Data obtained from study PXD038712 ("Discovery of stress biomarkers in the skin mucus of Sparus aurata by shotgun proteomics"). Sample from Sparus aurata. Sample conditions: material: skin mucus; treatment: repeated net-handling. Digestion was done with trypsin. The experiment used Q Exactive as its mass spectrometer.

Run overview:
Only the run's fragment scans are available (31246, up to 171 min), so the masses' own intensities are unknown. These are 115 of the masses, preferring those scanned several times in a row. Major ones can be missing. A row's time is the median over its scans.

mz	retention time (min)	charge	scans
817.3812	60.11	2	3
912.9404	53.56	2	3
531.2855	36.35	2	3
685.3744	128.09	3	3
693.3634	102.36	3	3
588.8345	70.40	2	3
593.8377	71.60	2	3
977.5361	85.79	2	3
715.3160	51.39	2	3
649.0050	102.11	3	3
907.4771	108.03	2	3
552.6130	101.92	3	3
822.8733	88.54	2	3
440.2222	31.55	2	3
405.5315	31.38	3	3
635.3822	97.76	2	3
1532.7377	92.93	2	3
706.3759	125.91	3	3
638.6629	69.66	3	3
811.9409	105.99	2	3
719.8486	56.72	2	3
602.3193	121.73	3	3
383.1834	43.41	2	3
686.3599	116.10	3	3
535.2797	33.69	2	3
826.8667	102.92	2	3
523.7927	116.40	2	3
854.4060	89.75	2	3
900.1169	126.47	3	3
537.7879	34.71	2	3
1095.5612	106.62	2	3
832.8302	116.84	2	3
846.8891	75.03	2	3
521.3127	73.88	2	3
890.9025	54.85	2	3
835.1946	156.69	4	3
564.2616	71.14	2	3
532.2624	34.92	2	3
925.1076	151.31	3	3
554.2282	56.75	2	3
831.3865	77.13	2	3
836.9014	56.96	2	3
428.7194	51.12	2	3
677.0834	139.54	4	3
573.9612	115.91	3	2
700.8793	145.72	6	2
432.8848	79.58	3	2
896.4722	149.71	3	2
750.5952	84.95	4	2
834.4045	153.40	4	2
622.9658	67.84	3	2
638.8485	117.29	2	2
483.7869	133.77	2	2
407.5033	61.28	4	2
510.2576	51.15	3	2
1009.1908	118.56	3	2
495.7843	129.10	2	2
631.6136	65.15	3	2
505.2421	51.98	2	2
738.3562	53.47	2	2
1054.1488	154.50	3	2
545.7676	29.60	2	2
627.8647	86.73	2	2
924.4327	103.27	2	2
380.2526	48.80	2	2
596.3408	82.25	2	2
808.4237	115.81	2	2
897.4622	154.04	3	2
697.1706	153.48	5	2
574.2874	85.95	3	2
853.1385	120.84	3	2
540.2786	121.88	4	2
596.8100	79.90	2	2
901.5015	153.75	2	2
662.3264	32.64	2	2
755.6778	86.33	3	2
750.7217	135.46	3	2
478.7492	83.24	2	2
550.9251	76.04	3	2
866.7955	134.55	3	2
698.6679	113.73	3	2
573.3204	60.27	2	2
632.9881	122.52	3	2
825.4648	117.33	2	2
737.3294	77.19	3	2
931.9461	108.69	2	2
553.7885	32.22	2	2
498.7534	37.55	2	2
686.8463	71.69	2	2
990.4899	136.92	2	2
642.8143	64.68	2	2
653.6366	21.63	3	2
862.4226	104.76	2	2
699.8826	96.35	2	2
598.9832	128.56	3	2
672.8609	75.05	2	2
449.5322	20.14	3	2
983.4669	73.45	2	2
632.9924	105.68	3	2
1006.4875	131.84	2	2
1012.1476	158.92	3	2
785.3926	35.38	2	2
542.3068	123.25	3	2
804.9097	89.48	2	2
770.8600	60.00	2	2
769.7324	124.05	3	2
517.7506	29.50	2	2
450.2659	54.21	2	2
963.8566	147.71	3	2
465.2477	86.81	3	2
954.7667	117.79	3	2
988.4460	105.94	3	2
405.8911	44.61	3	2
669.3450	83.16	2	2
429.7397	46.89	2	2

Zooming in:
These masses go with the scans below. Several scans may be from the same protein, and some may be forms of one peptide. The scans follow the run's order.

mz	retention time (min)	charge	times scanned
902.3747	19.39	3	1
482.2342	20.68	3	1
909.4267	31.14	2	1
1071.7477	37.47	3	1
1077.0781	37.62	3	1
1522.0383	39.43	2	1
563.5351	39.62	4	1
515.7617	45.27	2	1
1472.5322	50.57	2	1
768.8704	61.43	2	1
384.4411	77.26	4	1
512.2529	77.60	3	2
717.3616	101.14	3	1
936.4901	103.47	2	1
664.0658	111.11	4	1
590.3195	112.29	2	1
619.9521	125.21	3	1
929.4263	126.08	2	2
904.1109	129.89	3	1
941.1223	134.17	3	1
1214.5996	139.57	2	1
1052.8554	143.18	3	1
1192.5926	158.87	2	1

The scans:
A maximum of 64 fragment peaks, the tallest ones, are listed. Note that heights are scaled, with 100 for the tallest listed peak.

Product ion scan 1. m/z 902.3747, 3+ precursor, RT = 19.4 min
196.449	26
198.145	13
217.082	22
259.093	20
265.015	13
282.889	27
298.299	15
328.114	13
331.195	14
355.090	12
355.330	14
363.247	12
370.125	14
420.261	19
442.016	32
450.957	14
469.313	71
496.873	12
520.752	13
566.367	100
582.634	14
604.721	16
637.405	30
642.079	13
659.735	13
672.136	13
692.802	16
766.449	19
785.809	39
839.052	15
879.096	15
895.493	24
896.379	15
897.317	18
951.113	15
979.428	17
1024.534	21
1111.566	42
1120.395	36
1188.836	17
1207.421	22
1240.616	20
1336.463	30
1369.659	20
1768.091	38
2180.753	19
Assigned peaks: 469.313 y4, 566.367 y5, 637.405 y6, 766.449 y7, 895.493 y8, 1024.534 y9, 1111.566 y10, 1240.616 y11, 1369.659 y12, 1120.395 b10, 1207.421 b11, 1336.463 b12, 659.735 b12-H2O^2+, 897.317 b16-NH3^2+, 896.379 prec-H2O^3+, 217.082 ES internal, 259.093 EE internal, 420.261 PPPK internal
Proposed peptide: KAESEDDDDDSEEESEEEAPPPKK - strong, 90%
From: Nucleolin (ncl, A0A671Z3U5)

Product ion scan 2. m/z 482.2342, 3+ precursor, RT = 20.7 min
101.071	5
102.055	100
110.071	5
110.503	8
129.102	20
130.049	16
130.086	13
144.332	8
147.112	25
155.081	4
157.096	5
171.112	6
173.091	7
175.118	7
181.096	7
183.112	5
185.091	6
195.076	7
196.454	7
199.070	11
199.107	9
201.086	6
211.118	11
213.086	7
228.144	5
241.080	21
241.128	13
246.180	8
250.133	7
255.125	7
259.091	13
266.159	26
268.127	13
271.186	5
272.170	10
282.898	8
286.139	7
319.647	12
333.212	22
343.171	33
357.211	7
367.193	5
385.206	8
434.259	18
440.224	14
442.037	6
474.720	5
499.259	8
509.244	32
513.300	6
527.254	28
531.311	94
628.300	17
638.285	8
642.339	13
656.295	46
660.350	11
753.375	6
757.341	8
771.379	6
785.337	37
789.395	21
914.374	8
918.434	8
Assigned peaks: 147.112 y1, 246.180 y2, 333.212 y3, 434.259 y4, 531.311 y5, 266.159 y5^2+, 660.350 y6, 789.395 y7, 918.434 y8, 228.144 b2, 343.171 b3, 440.224 b4, 527.254 b5, 656.295 b6, 785.337 b7, 914.374 b8, 129.102 y1-H2O, 130.086 y1-NH3, 513.300 y5-H2O, 642.339 y6-H2O, 771.379 y7-H2O, 211.118 b2-NH3, 509.244 b5-H2O, 255.125 b5-H2O^2+, 638.285 b6-H2O, 319.647 b6-H2O^2+, 499.259 a5, 628.300 a6, 757.341 a7, 157.096 PS-CO internal, 171.112 PT-CO internal, 181.096 PT-H2O internal, 185.091 PS internal, 199.107 PT internal, 213.086 DP internal, 241.080 EE-H2O internal, 259.091 EE internal, 268.127 PTS-H2O internal, 286.139 PTS internal, 385.206 PTSV internal, 102.055 imm(E)
Proposed peptide: ARDPSEEEPTSVK - very strong, 99%
From: Uncharacterized LOC115594137 (si:dkey-250d21.1, A0A671VPK0)

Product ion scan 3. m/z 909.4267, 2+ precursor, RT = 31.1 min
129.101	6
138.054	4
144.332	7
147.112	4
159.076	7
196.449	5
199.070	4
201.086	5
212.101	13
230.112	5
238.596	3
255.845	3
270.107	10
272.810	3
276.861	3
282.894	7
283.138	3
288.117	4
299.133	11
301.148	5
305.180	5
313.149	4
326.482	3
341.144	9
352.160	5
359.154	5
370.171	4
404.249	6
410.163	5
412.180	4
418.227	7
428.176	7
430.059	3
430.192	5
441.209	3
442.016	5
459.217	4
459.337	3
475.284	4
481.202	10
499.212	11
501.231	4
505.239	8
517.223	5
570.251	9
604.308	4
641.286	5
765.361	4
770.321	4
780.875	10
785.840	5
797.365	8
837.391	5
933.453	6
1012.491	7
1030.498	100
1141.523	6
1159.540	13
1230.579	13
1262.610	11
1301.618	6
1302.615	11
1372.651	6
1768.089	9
Assigned peaks: 147.112 y1, 765.361 y7, 933.453 y9, 1030.498 y10, 1159.540 y11, 1230.579 y12, 1301.618 y13, 1372.651 y14, 288.117 b3, 359.154 b4, 517.223 b6, 129.101 y1-H2O, 1012.491 y10-H2O, 1141.523 y11-H2O, 199.070 b2-H2O, 270.107 b3-H2O, 341.144 b4-H2O, 428.176 b5-H2O, 499.212 b6-H2O, 570.251 b7-H2O, 641.286 b8-H2O, 770.321 b9-H2O, 159.076 SA internal, 201.086 AE internal, 212.101 SAA-H2O internal, 230.112 SAA internal, 301.148 AASA internal
Proposed peptide: ESAASAAAEPPASESEVSK - very strong, 99%
From: RING-type domain-containing protein (scaf11, A0A671VV26)

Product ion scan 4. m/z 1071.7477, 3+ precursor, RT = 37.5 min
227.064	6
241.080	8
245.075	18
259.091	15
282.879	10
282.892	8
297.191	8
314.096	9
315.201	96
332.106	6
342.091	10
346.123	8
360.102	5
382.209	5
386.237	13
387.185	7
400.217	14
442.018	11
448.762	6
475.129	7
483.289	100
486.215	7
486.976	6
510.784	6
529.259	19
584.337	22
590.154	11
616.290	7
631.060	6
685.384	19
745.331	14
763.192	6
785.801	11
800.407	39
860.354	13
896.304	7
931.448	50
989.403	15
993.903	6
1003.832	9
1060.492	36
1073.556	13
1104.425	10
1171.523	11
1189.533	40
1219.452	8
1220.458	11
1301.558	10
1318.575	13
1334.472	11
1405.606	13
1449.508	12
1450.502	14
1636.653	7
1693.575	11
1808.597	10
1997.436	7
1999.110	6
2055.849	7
Assigned peaks: 315.201 y3, 386.237 y4, 483.289 y5, 584.337 y6, 685.384 y7, 800.407 y8, 931.448 y9, 1060.492 y10, 1189.533 y11, 1318.575 y12, 1405.606 y13, 400.217 b4, 529.259 b5, 616.290 b6, 745.331 b7, 860.354 b8, 989.403 b9, 1104.425 b10, 1219.452 b11, 1334.472 b12, 1449.508 b13, 1693.575 b15, 1808.597 b16, 297.191 y3-H2O, 1171.523 y11-H2O, 1301.558 y12-NH3, 382.209 b4-H2O, 1003.832 b18-H2O^2+, 227.064 ED-H2O internal, 241.080 EE-H2O internal, 245.075 ED internal, 259.091 EE internal, 314.096 SED-H2O internal, 332.106 SED internal, 342.091 DED-H2O internal, 346.123 EES internal, 360.102 DED internal, 387.185 KEE internal, 475.129 DEDD internal, 1220.458 b11 iso1, 1450.502 b13 iso1
Proposed peptide: AAKEESEDEDDDDEDDSEEEMDTTPAPAK - very strong, 99%
From: Nucleolin (ncl, A0A671Z3U5)

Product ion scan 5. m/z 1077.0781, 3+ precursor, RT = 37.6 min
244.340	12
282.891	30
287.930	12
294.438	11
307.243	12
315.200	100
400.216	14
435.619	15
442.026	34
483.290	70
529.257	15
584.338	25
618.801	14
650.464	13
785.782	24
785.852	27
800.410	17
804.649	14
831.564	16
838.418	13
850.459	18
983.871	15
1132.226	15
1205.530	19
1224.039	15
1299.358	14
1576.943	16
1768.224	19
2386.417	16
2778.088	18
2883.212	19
Compared with scan 4, this peptide measures about 15.99 Da heavier. Recurring here: scan 4's b4, b5, y3, y5, y6 and y8. Shifted by that mass: scan 4's y11 to 1205.530.
Assigned peaks: 315.200 y3, 483.290 y5, 584.338 y6, 800.410 y8, 1205.530 y11, 400.216 b4, 529.257 b5
Proposed peptide: AAKEESEDEDDDDEDDSEEEM(ox)DTTPAPAK - strong, 90%
From: Nucleolin (ncl, A0A671Z3U5)

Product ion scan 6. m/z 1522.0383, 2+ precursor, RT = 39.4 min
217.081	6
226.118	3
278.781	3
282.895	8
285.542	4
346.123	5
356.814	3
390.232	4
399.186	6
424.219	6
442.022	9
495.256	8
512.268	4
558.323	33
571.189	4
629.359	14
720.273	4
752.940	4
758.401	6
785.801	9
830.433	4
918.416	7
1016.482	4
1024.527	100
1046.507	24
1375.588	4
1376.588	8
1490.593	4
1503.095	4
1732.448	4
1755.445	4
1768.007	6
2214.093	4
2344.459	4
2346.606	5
Assigned peaks: 390.232 y4, 558.323 y6, 629.359 y7, 758.401 y8, 1016.482 y10, 1375.588 y13, 1490.593 y14, 346.123 b3, 1376.588 y13 iso1
Proposed peptide: EESEEDDDDEDDEDDDEEEEAPATAAK isolated at M+1 - strong, 90%
From: Nucleolin (ncl, A0A671Z3U5)

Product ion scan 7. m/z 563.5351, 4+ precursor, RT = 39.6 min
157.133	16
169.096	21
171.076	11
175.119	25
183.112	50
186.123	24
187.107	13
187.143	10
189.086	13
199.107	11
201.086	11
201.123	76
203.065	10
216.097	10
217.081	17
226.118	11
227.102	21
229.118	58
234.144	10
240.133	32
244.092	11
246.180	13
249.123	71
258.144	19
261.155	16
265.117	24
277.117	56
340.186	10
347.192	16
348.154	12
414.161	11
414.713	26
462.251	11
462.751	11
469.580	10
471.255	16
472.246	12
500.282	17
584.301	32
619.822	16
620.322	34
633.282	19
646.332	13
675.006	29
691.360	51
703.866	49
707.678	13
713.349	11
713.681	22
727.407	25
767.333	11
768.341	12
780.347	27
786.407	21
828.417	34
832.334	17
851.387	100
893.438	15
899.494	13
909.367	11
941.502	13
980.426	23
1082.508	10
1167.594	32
Assigned peaks: 347.192 y3, 620.322 y6, 691.360 y7, 828.417 y8, 414.713 y8^2+, 941.502 y9, 471.255 y9^2+, 1167.594 y11, 584.301 y11^2+, 619.822 y12^2+, 703.866 y14^2+, 469.580 y14^3+, 675.006 y21^3+, 713.349 y22^3+, 229.118 b2, 258.144 y2-H2O, 462.251 y9-H2O^2+, 646.332 y13-H2O^2+, 201.123 a2, 216.097 GGT internal, 240.133 PAA internal, 340.186 PEL internal, 462.751 y9-H2O^2+ iso1, 713.681 y22^3+ iso1
Proposed peptide: LDSGGTEGKPAAPELHASSVAEK - strong, 90%
From: Uncharacterized LOC115594137 (si:dkey-250d21.1, A0A671VPK0)

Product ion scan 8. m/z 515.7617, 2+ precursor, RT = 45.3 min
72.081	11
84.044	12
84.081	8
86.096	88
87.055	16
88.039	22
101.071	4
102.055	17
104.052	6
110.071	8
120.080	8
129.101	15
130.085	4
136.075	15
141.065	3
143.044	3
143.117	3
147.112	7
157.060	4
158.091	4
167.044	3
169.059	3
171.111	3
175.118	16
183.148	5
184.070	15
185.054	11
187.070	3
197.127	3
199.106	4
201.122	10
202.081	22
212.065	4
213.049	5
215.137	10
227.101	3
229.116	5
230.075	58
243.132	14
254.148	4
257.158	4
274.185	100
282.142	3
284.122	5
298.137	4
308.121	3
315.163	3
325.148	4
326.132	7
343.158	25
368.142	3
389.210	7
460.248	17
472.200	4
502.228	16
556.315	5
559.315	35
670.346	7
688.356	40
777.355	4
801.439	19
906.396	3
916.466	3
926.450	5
Assigned peaks: 175.118 y1, 274.185 y2, 389.210 y3, 460.248 y4, 559.315 y5, 688.356 y6, 801.439 y7, 916.466 y8, 230.075 b2, 343.158 b3, 472.200 b4, 158.091 y1-NH3, 257.158 y2-NH3, 670.346 y6-H2O, 212.065 b2-H2O, 213.049 b2-NH3, 325.148 b3-H2O, 326.132 b3-NH3, 87.055 a1, 202.081 a2, 315.163 a3, 143.117 VA-CO internal, 171.111 VA internal, 187.070 AD internal, 201.122 DL-CO internal, 215.137 LE-CO internal, 229.116 DL internal, 243.132 LE internal, 72.081 imm(V), 84.044 imm(E-H2O), 86.096 imm(L/I), 88.039 imm(D), 102.055 imm(E)
Proposed peptide: NDLEVADVR - very strong, 99%
From: Nucleolin (ncl, A0A671Z3U5)

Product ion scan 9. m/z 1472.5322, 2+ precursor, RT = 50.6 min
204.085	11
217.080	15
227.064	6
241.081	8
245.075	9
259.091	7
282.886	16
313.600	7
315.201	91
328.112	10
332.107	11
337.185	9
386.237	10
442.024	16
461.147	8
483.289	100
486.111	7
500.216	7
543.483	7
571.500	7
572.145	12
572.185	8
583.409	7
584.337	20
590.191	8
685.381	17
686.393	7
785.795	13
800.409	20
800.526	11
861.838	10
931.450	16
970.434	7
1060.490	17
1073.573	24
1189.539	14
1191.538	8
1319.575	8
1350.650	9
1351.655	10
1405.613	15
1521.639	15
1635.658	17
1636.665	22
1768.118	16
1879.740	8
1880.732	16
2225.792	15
Assigned peaks: 315.201 y3, 386.237 y4, 483.289 y5, 584.337 y6, 685.381 y7, 800.409 y8, 931.450 y9, 1060.490 y10, 1189.539 y11, 1405.613 y13, 1635.658 y15, 1879.740 y17, 259.091 b2, 590.191 b5, 241.081 b2-H2O, 328.112 b3-H2O, 572.185 b5-H2O, 217.080 ES internal, 227.064 ED-H2O internal, 245.075 ED internal, 332.107 SED internal, 337.185 PAPA internal, 461.147 ESED internal, 1636.665 y15 iso1, 1880.732 y17 iso1
Proposed peptide: EESEDEDDDDEDDSEEEMDTTPAPAK isolated at M+1 - very strong, 99%
From: Nucleolin (ncl, A0A671Z3U5)

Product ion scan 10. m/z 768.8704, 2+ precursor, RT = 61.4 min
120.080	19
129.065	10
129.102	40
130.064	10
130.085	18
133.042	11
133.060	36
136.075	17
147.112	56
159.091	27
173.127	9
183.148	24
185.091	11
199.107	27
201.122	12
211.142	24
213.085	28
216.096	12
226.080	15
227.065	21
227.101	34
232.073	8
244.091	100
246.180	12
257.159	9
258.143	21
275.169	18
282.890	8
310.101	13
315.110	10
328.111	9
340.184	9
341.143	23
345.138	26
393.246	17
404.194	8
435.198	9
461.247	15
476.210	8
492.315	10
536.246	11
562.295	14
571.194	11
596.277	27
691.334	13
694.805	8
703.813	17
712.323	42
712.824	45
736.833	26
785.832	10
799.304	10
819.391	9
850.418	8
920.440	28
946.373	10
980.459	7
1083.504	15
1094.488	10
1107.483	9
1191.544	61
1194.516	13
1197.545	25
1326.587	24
Assigned peaks: 147.112 y1, 275.169 y2, 461.247 y3, 562.295 y4, 691.334 y5, 819.391 y6, 920.440 y7, 1083.504 y8, 1197.545 y9, 1326.587 y10, 712.323 y11^2+, 211.142 b2, 340.184 b3, 129.102 y1-H2O, 130.085 y1-NH3, 257.159 y2-H2O, 258.143 y2-NH3, 703.813 y11-NH3^2+, 183.148 a2, 341.143 PEN internal, 136.075 imm(Y), 159.091 imm(W), 712.824 y11^2+ iso1
Proposed peptide: LPENYTQETWQK - very strong, 99%
From: Cullin-4B (CUL4B, A0A671WYG6)
Apparently also in the isolation window: DQTPDENDEVFVK, charge 2, m/z 768.35; its peaks: 244.091 b2, 246.180 y2, 345.138 b3, 393.246 y3, 492.315 y4, 850.418 y7, 1094.488 y9, 1191.544 y10

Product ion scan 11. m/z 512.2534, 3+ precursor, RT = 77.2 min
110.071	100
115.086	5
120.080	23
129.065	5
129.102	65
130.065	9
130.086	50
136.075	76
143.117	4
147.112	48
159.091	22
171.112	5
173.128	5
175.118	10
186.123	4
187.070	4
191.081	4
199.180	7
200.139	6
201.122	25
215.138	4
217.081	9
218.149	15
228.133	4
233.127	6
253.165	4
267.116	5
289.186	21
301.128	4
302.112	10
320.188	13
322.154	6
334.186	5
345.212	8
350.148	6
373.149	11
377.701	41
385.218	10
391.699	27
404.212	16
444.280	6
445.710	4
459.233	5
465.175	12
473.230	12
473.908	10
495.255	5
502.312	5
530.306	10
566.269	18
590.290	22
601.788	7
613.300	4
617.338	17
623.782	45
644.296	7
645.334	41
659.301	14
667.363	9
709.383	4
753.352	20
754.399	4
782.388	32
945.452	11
Assigned peaks: 147.112 y1, 218.149 y2, 289.186 y3, 404.212 y4, 590.290 y5, 753.352 y6, 445.710 y7^2+, 473.908 y11^3+, 385.218 b3, 645.334 b5, 782.388 b6, 391.699 b6^2+, 945.452 b7, 473.230 b7^2+, 566.269 b8^2+, 623.782 b9^2+, 659.301 b10^2+, 129.102 y1-H2O, 130.086 y1-NH3, 200.139 y2-H2O, 233.127 b4-NH3^2+, 201.122 a2, 617.338 a5, 754.399 a6, 187.070 DA internal, 301.128 YH internal, 302.112 WD internal, 322.154 YW-CO internal, 350.148 YW internal, 373.149 WDA internal, 465.175 YWD internal, 530.306 IRPY internal, 110.071 imm(H), 136.075 imm(Y), 159.091 imm(W)
Proposed peptide: DIRPYHYWDAAK - very strong, 99%
From: Aspartate aminotransferase (GOT1, A0A671WT87)

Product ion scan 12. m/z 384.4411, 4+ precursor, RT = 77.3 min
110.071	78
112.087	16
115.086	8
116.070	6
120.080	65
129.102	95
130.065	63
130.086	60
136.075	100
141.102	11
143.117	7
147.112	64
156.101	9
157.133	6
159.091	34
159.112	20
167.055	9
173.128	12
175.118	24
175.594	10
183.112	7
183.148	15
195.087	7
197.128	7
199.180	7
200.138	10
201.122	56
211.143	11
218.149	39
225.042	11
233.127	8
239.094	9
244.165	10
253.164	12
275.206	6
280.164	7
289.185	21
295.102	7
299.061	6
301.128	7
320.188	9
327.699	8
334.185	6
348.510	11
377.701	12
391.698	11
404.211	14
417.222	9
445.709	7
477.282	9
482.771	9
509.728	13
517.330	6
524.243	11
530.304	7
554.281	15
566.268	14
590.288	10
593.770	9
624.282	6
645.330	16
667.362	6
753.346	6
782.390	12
Same neutral mass as scan 11, at another charge and at about the same time. Shared peaks include that scan's b8^2+, y1, y2, y3, y4, y5, y6 and y7^2+.
Assigned peaks: 147.112 y1, 218.149 y2, 289.185 y3, 404.211 y4, 590.288 y5, 753.346 y6, 445.709 y7^2+, 645.330 b5, 782.390 b6, 391.698 b6^2+, 566.268 b8^2+, 129.102 y1-H2O, 130.086 y1-NH3, 200.138 y2-H2O, 233.127 b4-NH3^2+, 201.122 a2, 301.128 YH internal, 417.222 RPY internal, 530.304 IRPY internal, 554.281 RPYH internal, 110.071 imm(H), 112.087 imm(R-NH3), 136.075 imm(Y), 159.091 imm(W)
Proposed peptide: DIRPYHYWDAAK - very strong, 99%
From: Aspartate aminotransferase (GOT1, A0A671WT87)

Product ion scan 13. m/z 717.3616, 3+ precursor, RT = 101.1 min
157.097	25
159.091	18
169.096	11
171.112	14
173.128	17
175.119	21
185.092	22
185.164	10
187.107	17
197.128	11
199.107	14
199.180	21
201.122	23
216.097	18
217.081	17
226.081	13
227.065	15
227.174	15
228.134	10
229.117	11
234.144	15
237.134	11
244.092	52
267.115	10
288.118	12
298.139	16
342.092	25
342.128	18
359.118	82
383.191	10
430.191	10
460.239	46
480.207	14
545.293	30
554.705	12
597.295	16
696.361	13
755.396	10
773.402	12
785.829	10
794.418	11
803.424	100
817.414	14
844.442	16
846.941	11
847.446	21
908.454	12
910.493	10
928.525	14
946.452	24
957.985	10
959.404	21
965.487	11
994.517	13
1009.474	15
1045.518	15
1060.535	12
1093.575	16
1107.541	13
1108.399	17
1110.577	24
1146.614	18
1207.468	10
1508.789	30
Assigned peaks: 234.144 y2, 460.239 y4, 597.295 y5, 696.361 y6, 910.493 y8, 1110.577 y10, 1508.789 y14, 803.424 y15^2+, 846.941 y16^2+, 244.092 b2, 359.118 b3, 794.418 y15-H2O^2+, 226.081 b2-H2O, 227.065 b2-NH3, 342.092 b3-NH3, 216.097 a2, 157.097 SP-CO internal, 169.096 VS-H2O internal, 171.112 PT-CO internal, 173.128 SI-CO internal, 185.092 SP internal, 187.107 VS internal, 199.107 PT internal, 201.122 SI internal, 217.081 ES internal, 237.134 VH internal, 383.191 SPPT internal, 430.191 QDVS internal, 847.446 y16^2+ iso1
Proposed peptide: DQDVSPPTSIAETLVHPESK - very strong, 99%
From: Uncharacterized LOC115594137 (si:dkey-250d21.1, A0A671VPK0)

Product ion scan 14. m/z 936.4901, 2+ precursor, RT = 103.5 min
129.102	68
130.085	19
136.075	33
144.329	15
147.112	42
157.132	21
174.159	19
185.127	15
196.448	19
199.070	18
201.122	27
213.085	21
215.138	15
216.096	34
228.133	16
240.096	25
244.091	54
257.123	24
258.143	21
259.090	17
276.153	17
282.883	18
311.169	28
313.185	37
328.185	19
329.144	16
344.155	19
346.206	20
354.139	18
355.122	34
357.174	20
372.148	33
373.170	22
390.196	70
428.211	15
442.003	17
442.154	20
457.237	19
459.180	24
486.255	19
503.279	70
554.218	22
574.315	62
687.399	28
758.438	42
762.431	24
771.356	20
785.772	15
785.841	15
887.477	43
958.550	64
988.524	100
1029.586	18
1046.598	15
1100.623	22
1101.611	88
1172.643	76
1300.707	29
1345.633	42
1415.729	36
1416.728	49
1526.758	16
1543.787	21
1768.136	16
Assigned peaks: 147.112 y1, 276.153 y2, 390.196 y3, 503.279 y4, 574.315 y5, 687.399 y6, 758.438 y7, 887.477 y8, 988.524 y9, 1101.611 y10, 1172.643 y11, 1300.707 y12, 1415.729 y13, 1543.787 y14, 201.122 b2, 457.237 b4, 771.356 b7, 129.102 y1-H2O, 130.085 y1-NH3, 258.143 y2-H2O, 373.170 y3-NH3, 486.255 y4-NH3, 1526.758 y14-NH3, 311.169 b3-H2O, 157.132 AL-CO internal, 185.127 AL internal, 215.138 LT internal, 216.096 SQ internal, 228.133 LN internal, 244.091 QD internal, 257.123 QQ internal, 313.185 QAL internal, 344.155 SQQ internal, 357.174 LNE internal, 372.148 QQD internal, 428.211 DQAL internal, 459.180 SQQD internal, 1416.728 y13 iso1
Proposed peptide: ISQQDQALTEALALNEK - very strong, 99%
From: Golgin B1 (golgb1, A0A671VXN4)

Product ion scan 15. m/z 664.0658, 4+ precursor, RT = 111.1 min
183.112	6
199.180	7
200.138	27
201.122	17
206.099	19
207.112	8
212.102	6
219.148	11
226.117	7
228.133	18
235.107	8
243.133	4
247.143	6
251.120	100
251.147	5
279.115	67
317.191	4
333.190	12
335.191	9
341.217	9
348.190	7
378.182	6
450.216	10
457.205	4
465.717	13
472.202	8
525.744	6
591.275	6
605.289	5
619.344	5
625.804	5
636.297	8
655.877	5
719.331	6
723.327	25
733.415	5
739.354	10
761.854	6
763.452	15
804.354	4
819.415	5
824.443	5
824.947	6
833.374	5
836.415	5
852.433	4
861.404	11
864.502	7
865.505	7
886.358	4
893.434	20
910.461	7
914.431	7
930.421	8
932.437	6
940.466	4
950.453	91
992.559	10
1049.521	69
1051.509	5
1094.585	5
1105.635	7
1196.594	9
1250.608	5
Assigned peaks: 333.190 y2, 591.275 y4, 719.331 y5, 833.374 y6, 930.421 y7, 465.717 y7^2+, 201.122 b2, 348.190 b3, 1250.608 b11, 625.804 b11^2+, 861.404 b16^2+, 457.205 y7-NH3^2+, 183.112 b2-H2O, 910.461 b8-H2O
Proposed peptide: SIFVLHAC(cam)AHNPTGTDPNQEEWK isolated at M+2 - strong, 90%
From: Aspartate aminotransferase (GOT1, A0A671WT87)

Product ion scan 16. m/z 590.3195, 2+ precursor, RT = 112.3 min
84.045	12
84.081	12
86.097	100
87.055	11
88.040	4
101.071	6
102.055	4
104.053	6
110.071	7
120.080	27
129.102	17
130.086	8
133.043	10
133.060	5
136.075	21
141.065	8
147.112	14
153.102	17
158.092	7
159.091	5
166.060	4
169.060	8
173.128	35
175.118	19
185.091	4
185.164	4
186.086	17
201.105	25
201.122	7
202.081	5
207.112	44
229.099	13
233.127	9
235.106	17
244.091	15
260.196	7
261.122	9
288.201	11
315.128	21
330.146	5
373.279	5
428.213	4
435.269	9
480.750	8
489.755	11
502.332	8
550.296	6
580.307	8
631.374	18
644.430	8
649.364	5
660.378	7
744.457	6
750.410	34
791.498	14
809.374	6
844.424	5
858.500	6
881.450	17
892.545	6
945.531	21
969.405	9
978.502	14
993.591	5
Assigned peaks: 175.118 y1, 288.201 y2, 502.332 y4, 631.374 y5, 744.457 y6, 858.500 y7, 945.531 y8, 235.106 b2, 158.092 y1-NH3, 207.112 a2, 84.045 imm(E-H2O), 86.097 imm(L/I), 87.055 imm(N), 102.055 imm(E), 120.080 imm(F)
Proposed peptide: SFSNIETLLR - very strong, 98%
From: Uncharacterized LOC115594137 (si:dkey-250d21.1, A0A671VPK0)
Apparently also in the isolation window: ANTTFSLALLK, charge 2, m/z 589.84; its peaks: 147.112 y1, 186.086 b2, 260.196 y2, 373.279 y3, 644.430 y6, 791.498 y7, 892.545 y8, 993.591 y9

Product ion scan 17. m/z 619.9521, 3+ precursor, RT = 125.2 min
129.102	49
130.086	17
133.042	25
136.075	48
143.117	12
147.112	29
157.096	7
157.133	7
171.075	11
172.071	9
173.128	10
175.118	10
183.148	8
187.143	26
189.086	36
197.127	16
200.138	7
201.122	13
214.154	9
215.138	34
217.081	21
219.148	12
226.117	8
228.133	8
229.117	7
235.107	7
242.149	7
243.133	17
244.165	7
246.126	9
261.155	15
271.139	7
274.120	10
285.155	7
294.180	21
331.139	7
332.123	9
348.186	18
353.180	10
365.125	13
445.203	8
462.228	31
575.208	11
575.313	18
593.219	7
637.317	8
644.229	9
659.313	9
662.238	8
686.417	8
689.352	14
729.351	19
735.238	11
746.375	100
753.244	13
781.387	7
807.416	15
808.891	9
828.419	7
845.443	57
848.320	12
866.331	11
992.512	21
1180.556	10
Assigned peaks: 147.112 y1, 261.155 y2, 348.186 y3, 462.228 y4, 575.313 y5, 689.352 y6, 746.375 y7, 845.443 y8, 992.512 y9, 217.081 b2, 593.219 b6, 753.244 b7, 866.331 b8, 129.102 y1-H2O, 130.086 y1-NH3, 445.203 y4-NH3, 729.351 y7-NH3, 828.419 y8-NH3, 575.208 b6-H2O, 735.238 b7-H2O, 848.320 b8-H2O, 189.086 a2, 157.096 VG internal, 172.071 GN internal, 200.138 NL-CO internal, 228.133 NL internal, 246.126 C(cam)L-CO internal, 271.139 VGN internal, 274.120 C(cam)L internal, 285.155 GNL internal, 365.125 GFC(cam) internal, 133.042 imm(C(cam))
Proposed peptide: SEGDGFC(cam)LFVGNLNSNK - very strong, 99%
From: Nucleolin (ncl, A0A671Z3U5)

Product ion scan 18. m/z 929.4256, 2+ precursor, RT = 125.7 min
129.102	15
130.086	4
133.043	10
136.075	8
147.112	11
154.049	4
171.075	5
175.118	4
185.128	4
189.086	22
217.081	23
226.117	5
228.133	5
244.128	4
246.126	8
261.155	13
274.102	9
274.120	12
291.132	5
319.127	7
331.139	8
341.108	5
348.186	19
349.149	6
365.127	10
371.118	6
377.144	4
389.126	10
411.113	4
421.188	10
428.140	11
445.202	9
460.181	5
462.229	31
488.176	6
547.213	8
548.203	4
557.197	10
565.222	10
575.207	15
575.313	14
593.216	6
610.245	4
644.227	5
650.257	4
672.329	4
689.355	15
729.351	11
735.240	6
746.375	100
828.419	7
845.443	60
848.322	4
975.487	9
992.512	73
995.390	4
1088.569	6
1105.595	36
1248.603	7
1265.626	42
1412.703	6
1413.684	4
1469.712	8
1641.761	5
The same neutral mass as scan 17, in a different charge state and at about the same time. Shared peaks include that scan's y2, y3, y4, y5, y6, y7, y8 and y9.
Assigned peaks: 147.112 y1, 261.155 y2, 348.186 y3, 462.229 y4, 575.313 y5, 689.355 y6, 746.375 y7, 845.443 y8, 992.512 y9, 1105.595 y10, 1265.626 y11, 1412.703 y12, 1469.712 y13, 1641.761 y15, 217.081 b2, 274.102 b3, 389.126 b4, 593.216 b6, 129.102 y1-H2O, 130.086 y1-NH3, 244.128 y2-NH3, 445.202 y4-NH3, 672.329 y6-NH3, 729.351 y7-NH3, 828.419 y8-NH3, 975.487 y9-NH3, 1088.569 y10-NH3, 1248.603 y11-NH3, 371.118 b4-H2O, 428.140 b5-H2O, 575.207 b6-H2O, 735.240 b7-H2O, 848.322 b8-H2O, 995.390 b9-H2O, 189.086 a2, 565.222 a6, 228.133 NL internal, 246.126 C(cam)L-CO internal, 274.120 C(cam)L internal, 365.127 GFC(cam) internal, 377.144 GDGF internal, 421.188 FC(cam)L internal, 133.043 imm(C(cam))
Proposed peptide: SEGDGFC(cam)LFVGNLNSNK - very strong, 99%
From: Nucleolin (ncl, A0A671Z3U5)

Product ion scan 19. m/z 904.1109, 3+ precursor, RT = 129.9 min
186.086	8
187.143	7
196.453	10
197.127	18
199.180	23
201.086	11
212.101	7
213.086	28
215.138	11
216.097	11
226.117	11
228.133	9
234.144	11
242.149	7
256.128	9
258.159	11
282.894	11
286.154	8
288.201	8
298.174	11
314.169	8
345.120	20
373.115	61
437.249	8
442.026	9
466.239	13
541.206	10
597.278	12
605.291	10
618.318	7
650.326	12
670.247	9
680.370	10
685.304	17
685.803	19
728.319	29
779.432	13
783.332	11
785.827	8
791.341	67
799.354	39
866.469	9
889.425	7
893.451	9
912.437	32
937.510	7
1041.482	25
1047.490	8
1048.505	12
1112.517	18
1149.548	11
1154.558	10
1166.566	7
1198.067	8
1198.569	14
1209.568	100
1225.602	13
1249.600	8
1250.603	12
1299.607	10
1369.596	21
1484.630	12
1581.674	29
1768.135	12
Assigned peaks: 288.201 y2, 650.326 y5, 893.451 y8, 1299.607 y12, 1149.548 y21^2+, 1198.067 y22^2+, 215.138 b2, 197.127 b2-H2O, 298.174 b3-H2O, 187.143 a2, 1198.569 y22^2+ iso1
Proposed peptide: LTTPSYGDLNHLVSATM(ox)SGVTTC(cam)LR - strong, 90%
From: Tubulin beta chain (A0A671YHJ9)

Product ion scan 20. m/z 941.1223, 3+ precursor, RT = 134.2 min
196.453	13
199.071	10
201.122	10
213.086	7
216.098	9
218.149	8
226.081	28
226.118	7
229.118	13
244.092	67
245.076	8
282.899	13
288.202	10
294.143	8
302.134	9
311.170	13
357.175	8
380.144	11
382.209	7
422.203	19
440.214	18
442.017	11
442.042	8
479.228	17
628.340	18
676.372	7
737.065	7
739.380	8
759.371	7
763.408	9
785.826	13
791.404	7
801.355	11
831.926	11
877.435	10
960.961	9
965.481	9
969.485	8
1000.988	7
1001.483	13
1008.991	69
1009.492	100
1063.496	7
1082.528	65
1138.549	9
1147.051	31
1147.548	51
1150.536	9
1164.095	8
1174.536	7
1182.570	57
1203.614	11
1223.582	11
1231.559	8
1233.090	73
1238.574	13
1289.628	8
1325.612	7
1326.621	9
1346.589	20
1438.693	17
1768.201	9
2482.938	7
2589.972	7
Assigned peaks: 288.202 y2, 676.372 y6, 877.435 y8, 1063.496 y10, 1150.536 y11, 1008.991 y18^2+, 1082.528 y19^2+, 1147.051 y20^2+, 1182.570 y21^2+, 1233.090 y22^2+, 1289.628 y23^2+, 244.092 b2, 357.175 b3, 1138.549 y20-NH3^2+, 226.081 b2-H2O, 440.214 b4-H2O, 216.098 a2, 201.122 LS internal, 302.134 TAE internal, 1009.492 y18^2+ iso1, 1147.548 y20^2+ iso1
Proposed peptide: ENITAEFPEEIRELSGENSATSELR - very strong, 99%
From: Uncharacterized LOC115594137 (si:dkey-250d21.1, A0A671VPK0)

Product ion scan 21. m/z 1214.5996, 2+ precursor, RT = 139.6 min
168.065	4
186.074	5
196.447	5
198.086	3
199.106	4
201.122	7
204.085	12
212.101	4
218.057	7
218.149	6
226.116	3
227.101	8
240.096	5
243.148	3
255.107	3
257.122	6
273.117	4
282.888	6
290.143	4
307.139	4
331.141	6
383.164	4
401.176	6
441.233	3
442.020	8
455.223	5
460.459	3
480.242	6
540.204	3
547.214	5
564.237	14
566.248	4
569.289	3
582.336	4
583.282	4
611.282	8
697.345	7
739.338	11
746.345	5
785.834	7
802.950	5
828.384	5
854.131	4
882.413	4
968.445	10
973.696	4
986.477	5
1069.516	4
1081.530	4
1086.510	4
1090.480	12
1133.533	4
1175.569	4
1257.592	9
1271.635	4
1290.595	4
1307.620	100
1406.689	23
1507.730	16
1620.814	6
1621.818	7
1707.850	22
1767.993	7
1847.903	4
Assigned peaks: 218.149 y2, 480.242 y4, 611.282 y5, 739.338 y6, 968.445 y8, 1081.530 y9, 1307.620 y11, 1406.689 y12, 1507.730 y13, 1620.814 y14, 1707.850 y15, 273.117 b3, 401.176 b4, 564.237 b5, 201.122 y2-NH3, 1290.595 y11-NH3, 1069.516 y18-NH3^2+, 255.107 b3-H2O, 383.164 b4-H2O, 547.214 b5-NH3, 199.106 PE-CO internal, 227.101 PE internal, 257.122 QQ internal, 441.233 PELT internal, 569.289 PELTQ internal, 697.345 PELTQQ internal, 1621.818 y14 iso1
Proposed peptide: GSQQYRSLTVPELTQQMFDAK isolated at M+1 - very strong, 99%
From: Tubulin beta chain (A0A671YHJ9)

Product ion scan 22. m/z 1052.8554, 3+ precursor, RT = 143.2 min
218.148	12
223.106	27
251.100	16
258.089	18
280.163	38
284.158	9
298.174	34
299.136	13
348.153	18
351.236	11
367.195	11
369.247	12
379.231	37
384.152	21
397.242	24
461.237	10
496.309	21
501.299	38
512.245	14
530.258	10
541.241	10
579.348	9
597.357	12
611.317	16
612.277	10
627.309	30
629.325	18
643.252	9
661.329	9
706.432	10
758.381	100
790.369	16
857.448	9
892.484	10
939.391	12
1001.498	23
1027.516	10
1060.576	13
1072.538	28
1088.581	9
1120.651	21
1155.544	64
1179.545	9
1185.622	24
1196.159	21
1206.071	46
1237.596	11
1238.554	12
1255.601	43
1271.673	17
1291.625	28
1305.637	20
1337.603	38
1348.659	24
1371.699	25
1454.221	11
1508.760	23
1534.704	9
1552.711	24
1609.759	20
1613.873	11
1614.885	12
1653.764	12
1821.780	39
Assigned peaks: 218.148 y2, 501.299 y5, 661.329 y6, 758.381 y7, 857.448 y8, 1001.498 y10, 1072.538 y11, 1185.622 y12, 1371.699 y13, 1508.760 y14, 1155.544 y22^2+, 1206.071 y23^2+, 1255.601 y24^2+, 1348.659 y26^2+, 251.100 b2, 348.153 b3, 461.237 b4, 530.258 b5-H2O, 629.325 b6-H2O, 223.106 a2, 258.089 PC(cam) internal, 280.163 PLS-H2O internal, 284.158 SVP internal, 298.174 PLS internal, 397.242 PLSV internal, 496.309 PLSVV internal, 541.241 PC(cam)PSV internal, 597.357 PLSVVT internal, 612.277 PC(cam)PSVA internal
Proposed peptide: SYPLSVVTPSESC(cam)GLAHWLAGSVPC(cam)PSVAK - very strong, 99%
From: Uncharacterized LOC115594137 (si:dkey-250d21.1, A0A671VPK0)

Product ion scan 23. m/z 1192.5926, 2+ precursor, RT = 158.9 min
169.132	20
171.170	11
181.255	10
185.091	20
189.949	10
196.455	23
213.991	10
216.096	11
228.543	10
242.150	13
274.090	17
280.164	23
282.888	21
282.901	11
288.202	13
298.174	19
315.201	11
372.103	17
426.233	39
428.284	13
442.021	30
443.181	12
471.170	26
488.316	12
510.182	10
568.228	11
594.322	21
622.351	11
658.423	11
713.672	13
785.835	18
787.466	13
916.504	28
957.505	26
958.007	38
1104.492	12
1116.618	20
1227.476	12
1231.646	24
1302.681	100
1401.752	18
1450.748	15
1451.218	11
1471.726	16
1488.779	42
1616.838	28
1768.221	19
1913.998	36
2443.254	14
Assigned peaks: 288.202 y2, 488.316 y4, 658.423 y6, 787.466 y7, 916.504 y8, 1116.618 y10, 1231.646 y11, 1302.681 y12, 1401.752 y13, 1488.779 y14, 1616.838 y15, 1913.998 y18, 957.505 y18^2+, 372.103 b3, 471.170 b4, 568.228 b5, 185.091 PS internal, 216.096 QS internal, 242.150 IQ internal, 280.164 PSI-H2O internal, 298.174 PSI internal, 426.233 PSIQ internal, 622.351 PVPSIQ internal, 958.007 y18^2+ iso1
Proposed peptide: C(pyrocam)MPVPSIQSVADTVEEVASLLR - moderate, 70%
From: Uncharacterized LOC115594137 (si:dkey-250d21.1, A0A671VPK0), if the peptide is right

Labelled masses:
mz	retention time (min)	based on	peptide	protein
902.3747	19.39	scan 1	KAESEDDDDDSEEESEEEAPPPKK	ncl
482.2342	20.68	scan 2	ARDPSEEEPTSVK	si:dkey-250d21.1
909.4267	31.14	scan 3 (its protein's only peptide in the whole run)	ESAASAAAEPPASESEVSK	scaf11 (rests on one peptide)
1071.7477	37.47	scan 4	AAKEESEDEDDDDEDDSEEEMDTTPAPAK	ncl
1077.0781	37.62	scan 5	AAKEESEDEDDDDEDDSEEEM(ox)DTTPAPAK	ncl
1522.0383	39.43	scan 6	EESEEDDDDEDDEDDDEEEEAPATAAK isolated at M+1	ncl
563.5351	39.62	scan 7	LDSGGTEGKPAAPELHASSVAEK	si:dkey-250d21.1
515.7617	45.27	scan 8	NDLEVADVR	ncl
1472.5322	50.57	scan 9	EESEDEDDDDEDDSEEEMDTTPAPAK isolated at M+1	ncl
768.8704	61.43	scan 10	LPENYTQETWQK	CUL4B
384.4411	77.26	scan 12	DIRPYHYWDAAK	GOT1
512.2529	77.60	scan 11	DIRPYHYWDAAK	GOT1
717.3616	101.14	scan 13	DQDVSPPTSIAETLVHPESK	si:dkey-250d21.1
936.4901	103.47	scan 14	ISQQDQALTEALALNEK	golgb1
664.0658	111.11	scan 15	SIFVLHAC(cam)AHNPTGTDPNQEEWK isolated at M+2	GOT1
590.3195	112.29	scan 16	SFSNIETLLR	si:dkey-250d21.1
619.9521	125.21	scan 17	SEGDGFC(cam)LFVGNLNSNK	ncl
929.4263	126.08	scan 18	SEGDGFC(cam)LFVGNLNSNK	ncl
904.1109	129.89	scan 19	LTTPSYGDLNHLVSATM(ox)SGVTTC(cam)LR	Tubulin beta chain (A0A671YHJ9)
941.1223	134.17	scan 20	ENITAEFPEEIRELSGENSATSELR	si:dkey-250d21.1
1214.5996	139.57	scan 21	GSQQYRSLTVPELTQQMFDAK isolated at M+1	Tubulin beta chain (A0A671YHJ9)
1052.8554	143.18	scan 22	SYPLSVVTPSESC(cam)GLAHWLAGSVPC(cam)PSVAK	si:dkey-250d21.1
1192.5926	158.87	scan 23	C(pyrocam)MPVPSIQSVADTVEEVASLLR (uncertain)	si:dkey-250d21.1, if the peptide is right

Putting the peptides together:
- Scans 1, 4, 5, 6, 8, 9, 17 and 18: 6 peptides of Nucleolin (ncl, A0A671Z3U5). These scans cover residues 66-89, 181-209, 220-246, 263-279 and 295-303 of its 694 residues.
- Scans 2, 7, 13, 16, 20 and 22: 6 peptides of Uncharacterized LOC115594137 (si:dkey-250d21.1, A0A671VPK0). These scans cover residues 105-117, 121-145, 1542-1571, 1833-1852, 1943-1965 and 2401-2410 of its 2448 residues. Scan 23 may belong here too.
- Scans 11, 12 and 15: 2 peptides of Aspartate aminotransferase (GOT1, A0A671WT87). These scans cover residues 156-167 and 186-208 of its 414 residues.
- Scans 19 and 21: 2 peptides of Tubulin beta chain (A0A671YHJ9). These scans cover residues 147-171 and 207-227 of its 375 residues.